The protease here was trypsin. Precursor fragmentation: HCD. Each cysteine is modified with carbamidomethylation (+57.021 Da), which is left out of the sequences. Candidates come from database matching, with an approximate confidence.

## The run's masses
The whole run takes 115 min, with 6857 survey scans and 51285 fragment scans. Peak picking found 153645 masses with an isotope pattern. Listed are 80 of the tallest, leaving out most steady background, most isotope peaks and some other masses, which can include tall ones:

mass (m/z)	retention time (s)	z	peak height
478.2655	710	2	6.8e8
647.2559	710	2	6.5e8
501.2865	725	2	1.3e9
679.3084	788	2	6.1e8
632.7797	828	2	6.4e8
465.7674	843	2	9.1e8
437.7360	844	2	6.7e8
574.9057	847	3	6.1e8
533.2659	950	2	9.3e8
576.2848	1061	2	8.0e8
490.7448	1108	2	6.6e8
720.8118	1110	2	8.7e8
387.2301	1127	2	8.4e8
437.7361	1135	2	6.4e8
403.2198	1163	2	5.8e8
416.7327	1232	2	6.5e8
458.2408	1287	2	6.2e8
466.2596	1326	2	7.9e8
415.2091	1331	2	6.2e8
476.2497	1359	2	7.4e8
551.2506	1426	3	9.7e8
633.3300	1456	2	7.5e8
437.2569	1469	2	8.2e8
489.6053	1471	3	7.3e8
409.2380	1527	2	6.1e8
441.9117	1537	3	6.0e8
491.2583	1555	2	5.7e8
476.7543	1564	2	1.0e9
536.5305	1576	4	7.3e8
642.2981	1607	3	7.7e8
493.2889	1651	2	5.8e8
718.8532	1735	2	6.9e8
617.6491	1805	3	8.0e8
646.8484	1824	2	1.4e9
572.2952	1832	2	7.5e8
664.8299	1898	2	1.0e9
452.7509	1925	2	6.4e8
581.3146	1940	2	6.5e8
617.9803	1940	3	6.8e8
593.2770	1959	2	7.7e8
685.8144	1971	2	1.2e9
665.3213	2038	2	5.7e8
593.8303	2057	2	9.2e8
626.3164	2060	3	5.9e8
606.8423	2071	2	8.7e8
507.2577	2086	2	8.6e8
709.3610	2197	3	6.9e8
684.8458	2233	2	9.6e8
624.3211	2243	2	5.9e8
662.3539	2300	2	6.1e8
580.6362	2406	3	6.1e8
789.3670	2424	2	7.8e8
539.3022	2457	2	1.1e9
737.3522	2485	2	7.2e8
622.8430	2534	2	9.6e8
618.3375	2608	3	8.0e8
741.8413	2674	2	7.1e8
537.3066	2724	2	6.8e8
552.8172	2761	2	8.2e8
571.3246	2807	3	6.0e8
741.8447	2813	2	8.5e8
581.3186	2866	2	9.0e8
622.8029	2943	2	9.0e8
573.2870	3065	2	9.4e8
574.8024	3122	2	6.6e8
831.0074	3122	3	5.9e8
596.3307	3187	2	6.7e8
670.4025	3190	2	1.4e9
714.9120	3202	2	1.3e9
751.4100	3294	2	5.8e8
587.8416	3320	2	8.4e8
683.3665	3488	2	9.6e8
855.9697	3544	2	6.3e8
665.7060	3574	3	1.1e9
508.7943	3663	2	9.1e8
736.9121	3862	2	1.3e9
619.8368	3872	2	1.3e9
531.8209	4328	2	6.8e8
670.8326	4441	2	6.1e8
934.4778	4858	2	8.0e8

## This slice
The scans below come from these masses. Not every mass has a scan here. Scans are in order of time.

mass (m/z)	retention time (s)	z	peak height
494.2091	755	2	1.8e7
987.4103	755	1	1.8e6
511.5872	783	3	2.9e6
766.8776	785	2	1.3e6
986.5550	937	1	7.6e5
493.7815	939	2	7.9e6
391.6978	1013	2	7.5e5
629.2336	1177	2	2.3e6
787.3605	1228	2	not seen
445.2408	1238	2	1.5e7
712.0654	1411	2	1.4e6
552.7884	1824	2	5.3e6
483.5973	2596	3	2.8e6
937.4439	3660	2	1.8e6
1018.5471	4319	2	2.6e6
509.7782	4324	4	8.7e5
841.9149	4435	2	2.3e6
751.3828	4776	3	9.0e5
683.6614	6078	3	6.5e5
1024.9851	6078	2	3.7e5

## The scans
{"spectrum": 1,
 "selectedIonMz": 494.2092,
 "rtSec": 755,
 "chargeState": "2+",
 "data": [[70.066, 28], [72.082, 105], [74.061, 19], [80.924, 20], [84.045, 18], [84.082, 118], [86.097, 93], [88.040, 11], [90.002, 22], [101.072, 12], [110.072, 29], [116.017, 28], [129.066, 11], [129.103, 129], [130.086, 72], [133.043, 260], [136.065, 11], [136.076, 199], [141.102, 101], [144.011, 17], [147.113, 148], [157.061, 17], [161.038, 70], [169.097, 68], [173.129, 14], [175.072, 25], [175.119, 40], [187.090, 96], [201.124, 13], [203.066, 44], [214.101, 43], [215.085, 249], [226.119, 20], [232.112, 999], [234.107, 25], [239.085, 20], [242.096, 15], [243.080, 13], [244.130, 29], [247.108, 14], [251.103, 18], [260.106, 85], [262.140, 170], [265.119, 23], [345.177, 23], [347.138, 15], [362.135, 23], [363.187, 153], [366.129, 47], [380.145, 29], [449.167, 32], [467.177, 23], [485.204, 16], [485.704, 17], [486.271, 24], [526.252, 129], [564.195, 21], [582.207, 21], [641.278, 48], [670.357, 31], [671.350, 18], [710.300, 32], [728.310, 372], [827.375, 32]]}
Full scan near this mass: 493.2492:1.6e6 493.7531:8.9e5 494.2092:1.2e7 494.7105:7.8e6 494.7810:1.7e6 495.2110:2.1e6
Best match: CVSDYTDK 0.99
Ion assignments: {"232.112": "a2", "728.310": "y6", "133.043": "a1", "136.076": "imm Y", "262.140": "y2", "363.187": "y3", "147.113": "y1", "526.252": "y4", "129.103": "y1-H2O", "84.082": "imm K-NH3", "72.082": "imm V", "260.106": "b2", "130.086": "y1-NH3", "641.278": "y5", "366.129": "internal SDY", "203.066": "internal SD", "710.300": "y6-H2O", "827.375": "y7", "244.130": "y2-H2O", "380.145": "internal DYT", "175.072": "internal SD-CO", "345.177": "y3-H2O", "265.119": "internal YT", "362.135": "internal DYT-H2O", "467.177": "internal SDYT", "74.061": "imm T", "485.704": "precursor-H2O(2+)+i", "485.204": "precursor-H2O(2+)", "242.096": "b2-H2O", "347.138": "b3", "247.108": "internal YT-H2O", "88.040": "imm D"}

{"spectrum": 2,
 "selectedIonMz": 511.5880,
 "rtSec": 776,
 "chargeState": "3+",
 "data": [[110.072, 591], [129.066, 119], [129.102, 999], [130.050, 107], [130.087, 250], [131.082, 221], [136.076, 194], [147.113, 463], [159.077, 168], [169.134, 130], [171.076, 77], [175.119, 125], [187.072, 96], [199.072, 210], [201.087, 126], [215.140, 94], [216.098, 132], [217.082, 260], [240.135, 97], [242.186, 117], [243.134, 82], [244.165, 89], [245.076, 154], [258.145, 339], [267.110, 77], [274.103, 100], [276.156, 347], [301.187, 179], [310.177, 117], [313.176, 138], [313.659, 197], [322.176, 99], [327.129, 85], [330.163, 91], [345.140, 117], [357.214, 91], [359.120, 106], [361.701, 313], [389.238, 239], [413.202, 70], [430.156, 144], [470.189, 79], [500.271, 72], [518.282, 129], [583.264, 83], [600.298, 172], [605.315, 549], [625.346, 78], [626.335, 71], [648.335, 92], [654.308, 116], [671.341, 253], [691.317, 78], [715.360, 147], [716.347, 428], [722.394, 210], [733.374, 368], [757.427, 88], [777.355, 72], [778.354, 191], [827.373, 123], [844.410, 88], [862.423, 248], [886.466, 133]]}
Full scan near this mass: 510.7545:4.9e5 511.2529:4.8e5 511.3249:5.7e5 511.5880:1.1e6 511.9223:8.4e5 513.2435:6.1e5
Best match: LKDENAEQSEIEK 0.99
Ion assignments: {"129.102": "y1-H2O", "605.315": "y5", "147.113": "y1", "716.347": "y6-NH3", "733.374": "y6", "276.156": "y2", "258.145": "y2-H2O", "671.341": "b6", "130.087": "y1-NH3", "862.423": "y7", "389.238": "y3", "600.298": "b5", "715.360": "y6-H2O", "430.156": "internal DENA", "518.282": "y4", "345.140": "internal EQS", "242.186": "b2", "654.308": "b6-NH3", "359.120": "internal DEN", "357.214": "b3", "844.410": "y7-H2O", "327.129": "internal EQS-H2O", "500.271": "y4-H2O"}

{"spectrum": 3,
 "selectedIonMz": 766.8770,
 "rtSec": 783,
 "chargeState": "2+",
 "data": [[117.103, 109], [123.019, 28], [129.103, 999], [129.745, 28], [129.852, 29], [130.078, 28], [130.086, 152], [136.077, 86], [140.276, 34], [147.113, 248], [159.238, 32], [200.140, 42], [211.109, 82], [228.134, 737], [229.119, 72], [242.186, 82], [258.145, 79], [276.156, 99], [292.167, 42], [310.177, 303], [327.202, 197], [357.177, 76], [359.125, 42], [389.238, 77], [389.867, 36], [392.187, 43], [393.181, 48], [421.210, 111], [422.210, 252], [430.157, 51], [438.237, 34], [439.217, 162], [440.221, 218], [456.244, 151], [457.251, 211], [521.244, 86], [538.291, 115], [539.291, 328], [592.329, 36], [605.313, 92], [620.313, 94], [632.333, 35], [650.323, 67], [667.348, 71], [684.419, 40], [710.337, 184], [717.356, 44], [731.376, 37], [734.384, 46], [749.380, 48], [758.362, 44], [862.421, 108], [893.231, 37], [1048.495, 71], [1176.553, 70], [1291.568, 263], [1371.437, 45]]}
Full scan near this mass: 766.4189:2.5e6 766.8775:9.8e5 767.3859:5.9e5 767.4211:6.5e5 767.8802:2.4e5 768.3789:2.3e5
The same neutral mass as scan 2, at another charge and at about the same time. The peaks in common include scan 2's b2, y1, y2, y3, y5 and y7.
Best match: LKDENAEQSEIEK 0.99
Ion assignments: {"129.103": "y1-H2O", "1291.568": "y11", "147.113": "y1", "710.337": "y12(2+)", "130.086": "y1-NH3", "862.421": "y7", "276.156": "y2", "605.313": "y5", "242.186": "b2", "258.145": "y2-H2O", "389.238": "y3", "1176.553": "y10", "430.157": "internal DENA", "758.362": "precursor-NH3(2+)", "392.187": "b7-NH3(2+)"}

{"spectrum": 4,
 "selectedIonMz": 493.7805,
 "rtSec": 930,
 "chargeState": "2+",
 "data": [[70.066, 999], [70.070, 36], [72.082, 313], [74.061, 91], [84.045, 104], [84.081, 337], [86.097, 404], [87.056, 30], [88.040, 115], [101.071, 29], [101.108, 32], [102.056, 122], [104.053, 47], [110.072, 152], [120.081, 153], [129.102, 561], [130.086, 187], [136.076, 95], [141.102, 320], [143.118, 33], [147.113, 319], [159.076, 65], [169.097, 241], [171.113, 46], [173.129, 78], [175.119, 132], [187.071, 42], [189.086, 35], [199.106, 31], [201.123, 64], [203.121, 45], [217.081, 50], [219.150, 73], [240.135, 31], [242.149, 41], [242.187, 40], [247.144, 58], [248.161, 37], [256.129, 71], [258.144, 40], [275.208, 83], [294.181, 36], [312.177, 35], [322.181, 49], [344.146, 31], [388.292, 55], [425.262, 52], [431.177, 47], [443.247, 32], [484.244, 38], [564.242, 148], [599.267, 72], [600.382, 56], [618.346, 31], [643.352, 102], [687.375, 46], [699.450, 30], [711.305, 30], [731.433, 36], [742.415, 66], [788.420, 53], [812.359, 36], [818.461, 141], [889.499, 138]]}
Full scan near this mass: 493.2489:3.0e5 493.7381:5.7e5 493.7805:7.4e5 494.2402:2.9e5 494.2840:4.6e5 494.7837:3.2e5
Best match: PASLDDIKK 0.99
Ion assignments: {"70.066": "imm P", "129.102": "y1-H2O", "86.097": "imm L/I", "84.081": "imm K-NH3", "141.102": "a2", "147.113": "y1", "169.097": "b2", "130.086": "y1-NH3", "818.461": "y7", "889.499": "y8", "88.040": "imm D", "275.208": "y2", "173.129": "internal SL-CO", "599.267": "b6", "256.129": "b3", "159.076": "internal AS", "201.123": "internal SL", "388.292": "y3", "431.177": "internal SLDD", "242.187": "internal IK", "484.244": "b5", "731.433": "y6", "101.108": "imm K", "344.146": "internal LDD", "618.346": "y5"}

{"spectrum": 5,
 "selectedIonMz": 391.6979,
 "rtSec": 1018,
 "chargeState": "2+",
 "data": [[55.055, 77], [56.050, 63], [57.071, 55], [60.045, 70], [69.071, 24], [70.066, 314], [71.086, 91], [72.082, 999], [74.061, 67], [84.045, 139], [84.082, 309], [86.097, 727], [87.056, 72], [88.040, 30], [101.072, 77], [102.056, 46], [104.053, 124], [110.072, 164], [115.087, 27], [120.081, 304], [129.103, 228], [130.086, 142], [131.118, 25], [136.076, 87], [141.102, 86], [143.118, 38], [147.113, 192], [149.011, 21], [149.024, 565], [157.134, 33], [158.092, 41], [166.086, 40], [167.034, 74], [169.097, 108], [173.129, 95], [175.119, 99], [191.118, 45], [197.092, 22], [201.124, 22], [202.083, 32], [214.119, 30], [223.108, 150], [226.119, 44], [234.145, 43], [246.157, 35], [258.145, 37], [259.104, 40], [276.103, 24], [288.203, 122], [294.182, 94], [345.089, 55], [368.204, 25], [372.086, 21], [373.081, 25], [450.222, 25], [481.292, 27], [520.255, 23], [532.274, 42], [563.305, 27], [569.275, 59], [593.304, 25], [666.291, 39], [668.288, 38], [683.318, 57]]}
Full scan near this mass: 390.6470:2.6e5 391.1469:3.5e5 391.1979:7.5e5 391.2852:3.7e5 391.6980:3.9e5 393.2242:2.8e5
Best match: VNSGMFK 0.90
Ion assignments: {"72.082": "imm V", "84.082": "imm K-NH3", "120.081": "imm F", "129.103": "y1-H2O", "147.113": "y1", "130.086": "y1-NH3", "104.053": "imm M", "294.182": "y2", "87.056": "imm N", "60.045": "imm S", "569.275": "y5", "683.318": "y6", "259.104": "internal NSG", "666.291": "y6-NH3", "214.119": "b2", "276.103": "internal SGM", "197.092": "b2-NH3"}

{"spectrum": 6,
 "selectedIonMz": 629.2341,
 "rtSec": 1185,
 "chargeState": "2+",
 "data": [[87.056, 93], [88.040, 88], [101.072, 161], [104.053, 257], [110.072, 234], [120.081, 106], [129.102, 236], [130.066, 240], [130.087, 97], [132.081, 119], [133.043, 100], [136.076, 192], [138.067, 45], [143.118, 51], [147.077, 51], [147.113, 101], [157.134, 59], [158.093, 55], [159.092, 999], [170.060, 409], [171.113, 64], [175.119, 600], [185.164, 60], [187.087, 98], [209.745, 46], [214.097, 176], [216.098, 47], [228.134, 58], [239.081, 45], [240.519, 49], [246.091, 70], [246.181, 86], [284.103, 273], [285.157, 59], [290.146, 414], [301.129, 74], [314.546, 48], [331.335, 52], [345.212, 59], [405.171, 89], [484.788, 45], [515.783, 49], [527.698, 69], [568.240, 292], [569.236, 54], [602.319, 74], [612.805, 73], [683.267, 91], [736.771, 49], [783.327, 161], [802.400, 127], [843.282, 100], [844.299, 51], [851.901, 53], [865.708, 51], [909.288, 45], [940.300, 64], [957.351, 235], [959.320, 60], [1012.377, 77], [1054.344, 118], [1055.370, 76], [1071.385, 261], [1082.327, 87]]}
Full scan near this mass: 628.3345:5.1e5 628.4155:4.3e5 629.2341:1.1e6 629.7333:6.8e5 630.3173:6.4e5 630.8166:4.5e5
Best match: WNNCDYDDR 0.99
Ion assignments: {"159.092": "imm W", "175.119": "y1", "290.146": "y2", "568.240": "y4", "284.103": "b2-NH3", "1071.385": "y8", "957.351": "y7", "136.076": "imm Y", "1054.344": "y8-NH3", "133.043": "imm C(cam)", "843.282": "y6", "87.056": "imm N", "683.267": "y5", "405.171": "y3", "88.040": "imm D", "301.129": "b2", "940.300": "y7-NH3", "158.093": "y1-NH3"}

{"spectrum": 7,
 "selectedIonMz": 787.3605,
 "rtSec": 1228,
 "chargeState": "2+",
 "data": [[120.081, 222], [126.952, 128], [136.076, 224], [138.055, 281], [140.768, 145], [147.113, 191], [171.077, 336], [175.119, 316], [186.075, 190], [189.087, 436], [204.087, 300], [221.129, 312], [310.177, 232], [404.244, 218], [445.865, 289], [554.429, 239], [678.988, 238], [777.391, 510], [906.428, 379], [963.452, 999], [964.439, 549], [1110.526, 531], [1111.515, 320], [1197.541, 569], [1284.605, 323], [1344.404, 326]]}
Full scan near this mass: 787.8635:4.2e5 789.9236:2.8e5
Best match: TSTSSFGESSNSINR 0.99
Ion assignments: {"963.452": "y9", "1197.541": "y11", "1110.526": "y10", "777.391": "y7", "189.087": "b2", "906.428": "y8", "171.077": "b2-H2O", "1284.605": "y12", "175.119": "y1", "120.081": "imm F"}

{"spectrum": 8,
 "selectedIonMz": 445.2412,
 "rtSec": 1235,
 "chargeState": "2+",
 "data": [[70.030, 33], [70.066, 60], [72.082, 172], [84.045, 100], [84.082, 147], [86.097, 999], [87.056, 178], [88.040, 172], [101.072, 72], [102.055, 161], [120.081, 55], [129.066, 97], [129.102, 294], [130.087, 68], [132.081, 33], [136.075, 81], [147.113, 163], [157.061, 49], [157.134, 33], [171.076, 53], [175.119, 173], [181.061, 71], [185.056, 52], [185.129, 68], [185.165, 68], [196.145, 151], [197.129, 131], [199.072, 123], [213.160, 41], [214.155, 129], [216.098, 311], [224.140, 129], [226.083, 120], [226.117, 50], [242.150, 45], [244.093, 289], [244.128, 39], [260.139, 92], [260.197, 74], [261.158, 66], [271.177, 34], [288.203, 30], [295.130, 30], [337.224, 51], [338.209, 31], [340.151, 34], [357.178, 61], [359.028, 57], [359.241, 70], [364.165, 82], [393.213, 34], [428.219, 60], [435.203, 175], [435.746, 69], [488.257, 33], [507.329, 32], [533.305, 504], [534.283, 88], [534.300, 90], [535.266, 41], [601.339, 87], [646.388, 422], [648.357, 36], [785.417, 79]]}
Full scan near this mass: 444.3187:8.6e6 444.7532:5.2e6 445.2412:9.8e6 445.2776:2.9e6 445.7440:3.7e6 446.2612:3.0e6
Best match: NELSSAIR 0.98
Ion assignments: {"86.097": "imm L/I", "533.305": "y5", "646.388": "y6", "216.098": "a2", "244.093": "b2", "87.056": "a1", "175.119": "y1", "102.055": "imm E", "226.083": "b2-H2O", "84.045": "imm E-H2O", "359.241": "y3", "185.129": "internal AI", "357.178": "b3", "271.177": "y2-NH3", "340.151": "b3-NH3", "157.134": "internal AI-CO", "288.203": "y2"}

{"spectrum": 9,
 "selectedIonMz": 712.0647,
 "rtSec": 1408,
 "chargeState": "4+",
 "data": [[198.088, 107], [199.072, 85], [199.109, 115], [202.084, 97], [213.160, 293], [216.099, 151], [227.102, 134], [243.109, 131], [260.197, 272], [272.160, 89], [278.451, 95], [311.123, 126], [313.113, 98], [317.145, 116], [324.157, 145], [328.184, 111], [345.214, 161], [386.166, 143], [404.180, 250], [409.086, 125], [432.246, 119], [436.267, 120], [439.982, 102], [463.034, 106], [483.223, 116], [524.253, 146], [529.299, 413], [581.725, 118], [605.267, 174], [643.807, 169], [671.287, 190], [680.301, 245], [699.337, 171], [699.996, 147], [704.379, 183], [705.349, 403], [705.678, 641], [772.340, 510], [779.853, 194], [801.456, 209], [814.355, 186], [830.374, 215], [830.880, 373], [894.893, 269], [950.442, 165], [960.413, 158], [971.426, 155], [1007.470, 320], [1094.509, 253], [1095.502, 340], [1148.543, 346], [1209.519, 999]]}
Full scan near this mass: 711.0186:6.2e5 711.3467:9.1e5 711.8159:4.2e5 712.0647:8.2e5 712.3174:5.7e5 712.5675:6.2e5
Best match: TSQSPPESNQETSDAHNQSDAMNQLK picked at isotope +1 0.75; else TSQSPPESN[+0.9840]QETSDAHNQSDAMNQLK 0.10
Ion assignments, assuming the first: {"830.880": "y15(2+)+i", "1148.543": "y10", "260.197": "y2", "894.893": "y16(2+)", "404.180": "b4", "830.374": "y15(2+)", "779.853": "y14(2+)", "814.355": "b8", "704.379": "y6", "324.157": "internal PPE", "386.166": "b4-H2O", "483.223": "b5-H2O", "317.145": "b3"}

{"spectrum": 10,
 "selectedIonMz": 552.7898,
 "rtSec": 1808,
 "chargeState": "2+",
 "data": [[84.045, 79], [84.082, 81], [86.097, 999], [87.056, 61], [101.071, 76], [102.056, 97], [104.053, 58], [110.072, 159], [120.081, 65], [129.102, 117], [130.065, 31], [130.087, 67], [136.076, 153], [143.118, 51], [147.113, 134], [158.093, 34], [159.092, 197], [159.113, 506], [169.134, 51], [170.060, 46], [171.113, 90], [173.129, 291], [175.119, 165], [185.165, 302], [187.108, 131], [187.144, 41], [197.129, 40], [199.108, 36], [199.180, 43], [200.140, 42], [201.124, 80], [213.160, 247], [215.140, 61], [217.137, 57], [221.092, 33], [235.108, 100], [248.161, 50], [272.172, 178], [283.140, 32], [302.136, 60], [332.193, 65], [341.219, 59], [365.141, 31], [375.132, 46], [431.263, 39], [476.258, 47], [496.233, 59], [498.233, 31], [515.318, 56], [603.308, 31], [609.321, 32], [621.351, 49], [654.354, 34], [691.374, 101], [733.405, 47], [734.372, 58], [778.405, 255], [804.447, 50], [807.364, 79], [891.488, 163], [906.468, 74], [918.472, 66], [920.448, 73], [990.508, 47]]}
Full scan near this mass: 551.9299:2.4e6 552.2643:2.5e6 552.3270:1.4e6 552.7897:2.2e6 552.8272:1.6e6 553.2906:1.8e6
Best match: SVDMQLVNAK 0.99
Ion assignments: {"86.097": "imm L/I", "159.113": "a2", "147.113": "y1", "187.108": "b2", "129.102": "y1-H2O", "84.082": "imm K-NH3", "201.124": "y2-NH3", "84.045": "imm Q-NH3", "101.071": "imm Q", "130.087": "y1-NH3", "918.472": "y8", "332.193": "y3", "87.056": "imm N", "302.136": "b3", "341.219": "internal QLV", "104.053": "imm M", "375.132": "internal DMQ", "200.140": "y2-H2O", "431.263": "y4"}

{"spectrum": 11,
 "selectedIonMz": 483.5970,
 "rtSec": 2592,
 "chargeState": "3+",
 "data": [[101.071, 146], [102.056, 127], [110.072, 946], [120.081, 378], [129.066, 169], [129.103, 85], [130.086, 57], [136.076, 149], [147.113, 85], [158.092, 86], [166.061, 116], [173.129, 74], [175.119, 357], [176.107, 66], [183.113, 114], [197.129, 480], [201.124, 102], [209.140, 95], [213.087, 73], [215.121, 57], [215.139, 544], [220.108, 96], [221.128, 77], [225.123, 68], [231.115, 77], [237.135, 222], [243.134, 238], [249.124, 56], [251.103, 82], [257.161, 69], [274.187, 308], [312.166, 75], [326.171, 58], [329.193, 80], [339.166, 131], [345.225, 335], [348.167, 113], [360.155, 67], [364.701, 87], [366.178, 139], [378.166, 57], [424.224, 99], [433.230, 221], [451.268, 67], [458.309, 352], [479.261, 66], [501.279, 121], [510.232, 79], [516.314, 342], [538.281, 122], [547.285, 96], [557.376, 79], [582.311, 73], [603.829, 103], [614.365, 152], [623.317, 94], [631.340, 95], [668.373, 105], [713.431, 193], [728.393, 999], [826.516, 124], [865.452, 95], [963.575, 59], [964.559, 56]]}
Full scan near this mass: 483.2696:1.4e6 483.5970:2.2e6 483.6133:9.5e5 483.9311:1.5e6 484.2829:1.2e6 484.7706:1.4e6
Best match: EILEVHPDIEVR 0.99
Ion assignments: {"728.393": "y6", "110.072": "imm H", "215.139": "a2", "175.119": "y1", "516.314": "y4", "274.187": "y2", "243.134": "b2", "237.135": "internal VH", "433.230": "y7(2+)", "366.178": "internal EVH", "102.056": "a1", "538.281": "y9-H2O(2+)", "348.167": "internal EVH-H2O", "603.829": "y10(2+)", "424.224": "y7-H2O(2+)", "547.285": "y9(2+)", "209.140": "internal VH-CO", "865.452": "y7", "631.340": "y5", "364.701": "y6(2+)", "158.092": "y1-NH3", "213.087": "internal PD", "257.161": "y2-NH3", "225.123": "b2-H2O", "479.261": "internal LEVH", "326.171": "internal PDI"}

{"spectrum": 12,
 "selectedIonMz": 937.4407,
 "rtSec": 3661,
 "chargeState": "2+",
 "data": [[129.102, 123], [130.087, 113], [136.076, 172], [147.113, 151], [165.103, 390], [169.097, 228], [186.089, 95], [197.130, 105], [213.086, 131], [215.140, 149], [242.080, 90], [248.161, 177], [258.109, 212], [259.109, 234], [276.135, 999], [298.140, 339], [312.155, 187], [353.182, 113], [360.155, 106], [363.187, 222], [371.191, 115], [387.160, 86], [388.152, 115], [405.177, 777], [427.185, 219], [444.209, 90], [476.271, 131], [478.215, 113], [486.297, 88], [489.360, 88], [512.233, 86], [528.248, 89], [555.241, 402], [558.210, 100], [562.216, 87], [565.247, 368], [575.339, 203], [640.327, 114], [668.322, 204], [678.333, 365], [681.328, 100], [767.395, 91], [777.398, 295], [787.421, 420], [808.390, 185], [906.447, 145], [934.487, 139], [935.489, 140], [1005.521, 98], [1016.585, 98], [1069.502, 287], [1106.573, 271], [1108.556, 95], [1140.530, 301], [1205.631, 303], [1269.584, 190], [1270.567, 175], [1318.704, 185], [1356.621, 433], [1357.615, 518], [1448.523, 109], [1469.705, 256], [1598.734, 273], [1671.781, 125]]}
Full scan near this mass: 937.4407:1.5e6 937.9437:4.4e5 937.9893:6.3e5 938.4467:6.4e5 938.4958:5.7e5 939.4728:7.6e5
Best match: FQEISEAYEVLSDDTK 0.99
Ion assignments: {"276.135": "b2", "405.177": "b3", "1357.615": "y12+i", "1356.621": "y12", "565.247": "y5", "678.333": "y6", "1140.530": "y10", "777.398": "y7", "1069.502": "y9", "1598.734": "y14", "1469.705": "y13", "259.109": "b2-NH3", "363.187": "y3", "258.109": "internal QE", "1269.584": "y11", "248.161": "y2", "136.076": "imm Y", "147.113": "y1", "906.447": "y8", "129.102": "y1-H2O", "371.191": "internal QEI", "388.152": "b3-NH3", "130.087": "y1-NH3", "353.182": "internal QEI-H2O", "478.215": "y4"}

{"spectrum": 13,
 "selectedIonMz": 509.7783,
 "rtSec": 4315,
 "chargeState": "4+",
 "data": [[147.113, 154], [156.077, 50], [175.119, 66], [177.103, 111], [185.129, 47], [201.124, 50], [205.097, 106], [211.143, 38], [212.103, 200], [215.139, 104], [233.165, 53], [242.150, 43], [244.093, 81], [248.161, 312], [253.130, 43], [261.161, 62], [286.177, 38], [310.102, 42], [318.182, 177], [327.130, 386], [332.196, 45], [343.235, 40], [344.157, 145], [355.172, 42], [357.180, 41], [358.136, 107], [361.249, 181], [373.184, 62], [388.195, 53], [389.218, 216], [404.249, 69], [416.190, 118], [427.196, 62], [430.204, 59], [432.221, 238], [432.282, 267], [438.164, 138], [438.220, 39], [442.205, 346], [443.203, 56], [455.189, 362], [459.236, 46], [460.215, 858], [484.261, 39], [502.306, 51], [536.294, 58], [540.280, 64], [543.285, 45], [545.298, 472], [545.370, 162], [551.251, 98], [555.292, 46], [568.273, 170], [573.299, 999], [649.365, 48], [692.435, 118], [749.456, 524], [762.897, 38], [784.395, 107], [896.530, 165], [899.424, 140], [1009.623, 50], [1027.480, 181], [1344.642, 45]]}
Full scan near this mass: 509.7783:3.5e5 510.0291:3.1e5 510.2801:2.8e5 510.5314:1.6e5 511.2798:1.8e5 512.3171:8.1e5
Best match: RDTSLPNDQLFGFLAITK 0.99
Ion assignments: {"573.299": "b5", "460.215": "b4", "749.456": "y7", "327.130": "internal PND", "455.189": "internal PNDQ", "442.205": "b4-H2O", "248.161": "y2", "432.282": "y4", "432.221": "a4", "389.218": "internal QLF", "212.103": "internal PN", "361.249": "y3", "1027.480": "b9", "318.182": "internal LFG", "568.273": "internal PNDQL", "896.530": "y8", "545.370": "y5", "147.113": "y1", "899.424": "b8", "692.435": "y6", "177.103": "internal FG-CO", "784.395": "b7", "358.136": "internal NDQ", "205.097": "internal FG", "215.139": "internal IT", "244.093": "internal DQ", "261.161": "internal LF", "373.184": "b3", "233.165": "internal LF-CO", "201.124": "internal SL", "185.129": "internal LA", "555.292": "b5-H2O", "332.196": "internal FLA", "242.150": "internal QL", "355.172": "b3-H2O", "357.180": "internal DQL", "343.235": "y3-H2O", "211.143": "internal LP", "286.177": "internal AIT"}

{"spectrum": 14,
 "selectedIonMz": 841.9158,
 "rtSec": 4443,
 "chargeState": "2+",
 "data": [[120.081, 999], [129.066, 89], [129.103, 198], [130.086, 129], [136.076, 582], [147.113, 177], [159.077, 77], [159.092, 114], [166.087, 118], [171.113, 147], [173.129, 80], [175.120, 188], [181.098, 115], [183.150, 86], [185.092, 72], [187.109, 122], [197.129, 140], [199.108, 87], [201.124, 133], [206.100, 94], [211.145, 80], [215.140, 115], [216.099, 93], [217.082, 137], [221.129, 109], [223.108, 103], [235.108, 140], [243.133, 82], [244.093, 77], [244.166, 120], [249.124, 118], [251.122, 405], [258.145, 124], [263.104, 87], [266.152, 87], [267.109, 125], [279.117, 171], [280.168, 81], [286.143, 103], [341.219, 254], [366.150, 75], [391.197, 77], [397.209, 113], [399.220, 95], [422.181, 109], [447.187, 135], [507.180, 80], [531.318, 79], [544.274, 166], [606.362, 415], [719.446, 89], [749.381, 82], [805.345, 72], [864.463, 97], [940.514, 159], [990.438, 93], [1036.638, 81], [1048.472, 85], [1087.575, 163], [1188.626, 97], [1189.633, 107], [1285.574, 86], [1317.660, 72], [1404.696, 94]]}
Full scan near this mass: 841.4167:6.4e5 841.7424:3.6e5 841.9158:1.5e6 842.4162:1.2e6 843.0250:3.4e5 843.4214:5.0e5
Best match: MFSETFVPSIFSYK 0.99
Ion assignments: {"120.081": "imm F", "136.076": "imm Y", "251.122": "a2", "129.103": "y1-H2O", "147.113": "y1", "279.117": "b2", "544.274": "y4", "1087.575": "y9", "940.514": "y8", "130.086": "y1-NH3", "397.209": "y3", "1189.633": "y10+i", "1188.626": "y10", "1404.696": "y12", "366.150": "b3", "1317.660": "y11"}

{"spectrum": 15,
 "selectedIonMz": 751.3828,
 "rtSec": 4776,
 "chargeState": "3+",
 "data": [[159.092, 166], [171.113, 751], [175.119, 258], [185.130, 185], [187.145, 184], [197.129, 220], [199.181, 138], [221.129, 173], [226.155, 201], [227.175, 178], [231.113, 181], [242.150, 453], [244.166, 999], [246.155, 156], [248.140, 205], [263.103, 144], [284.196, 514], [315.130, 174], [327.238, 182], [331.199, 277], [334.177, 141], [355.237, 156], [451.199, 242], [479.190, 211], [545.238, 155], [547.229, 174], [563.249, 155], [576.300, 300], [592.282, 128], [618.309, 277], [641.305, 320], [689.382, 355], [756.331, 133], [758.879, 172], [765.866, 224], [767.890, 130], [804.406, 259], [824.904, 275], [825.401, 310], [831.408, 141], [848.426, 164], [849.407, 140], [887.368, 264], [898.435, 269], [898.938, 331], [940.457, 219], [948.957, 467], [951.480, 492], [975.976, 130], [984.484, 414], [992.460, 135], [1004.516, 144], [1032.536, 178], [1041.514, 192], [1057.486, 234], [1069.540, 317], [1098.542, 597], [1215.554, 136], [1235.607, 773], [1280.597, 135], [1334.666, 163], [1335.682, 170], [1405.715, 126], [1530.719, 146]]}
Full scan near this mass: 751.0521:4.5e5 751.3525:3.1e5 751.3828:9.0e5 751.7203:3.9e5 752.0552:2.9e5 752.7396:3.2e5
Best match: IGLATFDQAVHFFDISSASPK picked at isotope +1 0.90
Ion assignments: {"244.166": "y2", "1235.607": "y11", "171.113": "b2", "1098.542": "y10", "284.196": "b3", "951.480": "y9", "948.957": "y17(2+)", "242.150": "internal GLA", "984.484": "y18(2+)", "689.382": "y7", "898.938": "y16(2+)+i", "1069.540": "y20(2+)", "825.401": "y15(2+)+i", "576.300": "y6", "331.199": "y3", "618.309": "y11(2+)", "824.904": "y15(2+)", "898.435": "y16(2+)", "804.406": "y8", "940.457": "y17-NH3(2+)", "226.155": "y2-H2O", "185.130": "internal LA", "327.238": "a4", "315.130": "internal DQA", "547.229": "internal HFFD", "758.879": "y14-NH3(2+)", "1334.666": "y12", "355.237": "b4", "263.103": "internal FD", "975.976": "y18-NH3(2+)", "1405.715": "y13"}

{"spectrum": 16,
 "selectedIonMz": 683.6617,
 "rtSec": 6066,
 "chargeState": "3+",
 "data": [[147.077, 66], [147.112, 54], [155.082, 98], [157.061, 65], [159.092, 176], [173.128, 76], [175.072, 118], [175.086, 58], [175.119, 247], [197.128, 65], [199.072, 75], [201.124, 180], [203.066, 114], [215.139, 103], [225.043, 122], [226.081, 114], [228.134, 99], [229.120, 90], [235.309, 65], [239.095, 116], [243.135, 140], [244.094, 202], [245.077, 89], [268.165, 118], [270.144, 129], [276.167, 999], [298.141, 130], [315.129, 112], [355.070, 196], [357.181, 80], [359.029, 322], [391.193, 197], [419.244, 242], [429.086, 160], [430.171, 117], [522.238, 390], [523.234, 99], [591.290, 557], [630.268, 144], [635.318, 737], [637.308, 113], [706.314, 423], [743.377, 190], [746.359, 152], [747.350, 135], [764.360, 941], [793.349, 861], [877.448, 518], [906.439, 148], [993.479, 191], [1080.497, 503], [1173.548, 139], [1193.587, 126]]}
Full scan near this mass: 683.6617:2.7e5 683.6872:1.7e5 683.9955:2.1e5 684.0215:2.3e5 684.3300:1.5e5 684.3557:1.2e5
Best match: DSLNEAWENLLELMDTR 0.99
Ion assignments: {"276.167": "y2", "764.360": "y6", "635.318": "y5", "877.448": "y7", "522.238": "y4", "175.119": "y1", "244.094": "internal NE", "391.193": "y3", "201.124": "internal SL", "159.092": "imm W", "746.359": "y6-H2O", "630.268": "b6", "243.135": "internal LE", "298.141": "b3-H2O", "175.072": "a2", "430.171": "internal WEN", "226.081": "internal NE-H2O", "203.066": "b2", "315.129": "internal NEA", "215.139": "internal LE-CO", "228.134": "internal LN", "173.128": "internal SL-CO"}
Probably co-isolated: SSLGPLGMLLSSLSDGDMIR, charge 3, m/z 683.69; its peaks: y3 419.244, y5 591.290, y6 706.314, b8 743.377, y7 793.349, y8 906.439, y10 1080.497, y11 1193.587

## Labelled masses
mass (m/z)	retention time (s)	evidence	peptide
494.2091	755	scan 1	CVSDYTDK
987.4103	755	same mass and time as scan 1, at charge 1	CVSDYTDK
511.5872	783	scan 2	LKDENAEQSEIEK
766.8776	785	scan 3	LKDENAEQSEIEK
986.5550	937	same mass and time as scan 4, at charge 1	PASLDDIKK
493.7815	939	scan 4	PASLDDIKK
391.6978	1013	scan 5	VNSGMFK
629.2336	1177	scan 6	WNNCDYDDR
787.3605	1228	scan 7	TSTSSFGESSNSINR
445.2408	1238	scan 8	NELSSAIR
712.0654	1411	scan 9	TSQSPPESNQETSDAHNQSDAMNQLK picked at isotope +1 (uncertain)
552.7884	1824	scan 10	SVDMQLVNAK
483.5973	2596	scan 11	EILEVHPDIEVR
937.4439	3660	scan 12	FQEISEAYEVLSDDTK
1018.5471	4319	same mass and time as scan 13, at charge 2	RDTSLPNDQLFGFLAITK
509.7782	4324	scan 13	RDTSLPNDQLFGFLAITK
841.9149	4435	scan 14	MFSETFVPSIFSYK
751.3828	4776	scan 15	IGLATFDQAVHFFDISSASPK picked at isotope +1
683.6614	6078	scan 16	DSLNEAWENLLELMDTR
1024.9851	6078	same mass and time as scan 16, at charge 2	DSLNEAWENLLELMDTR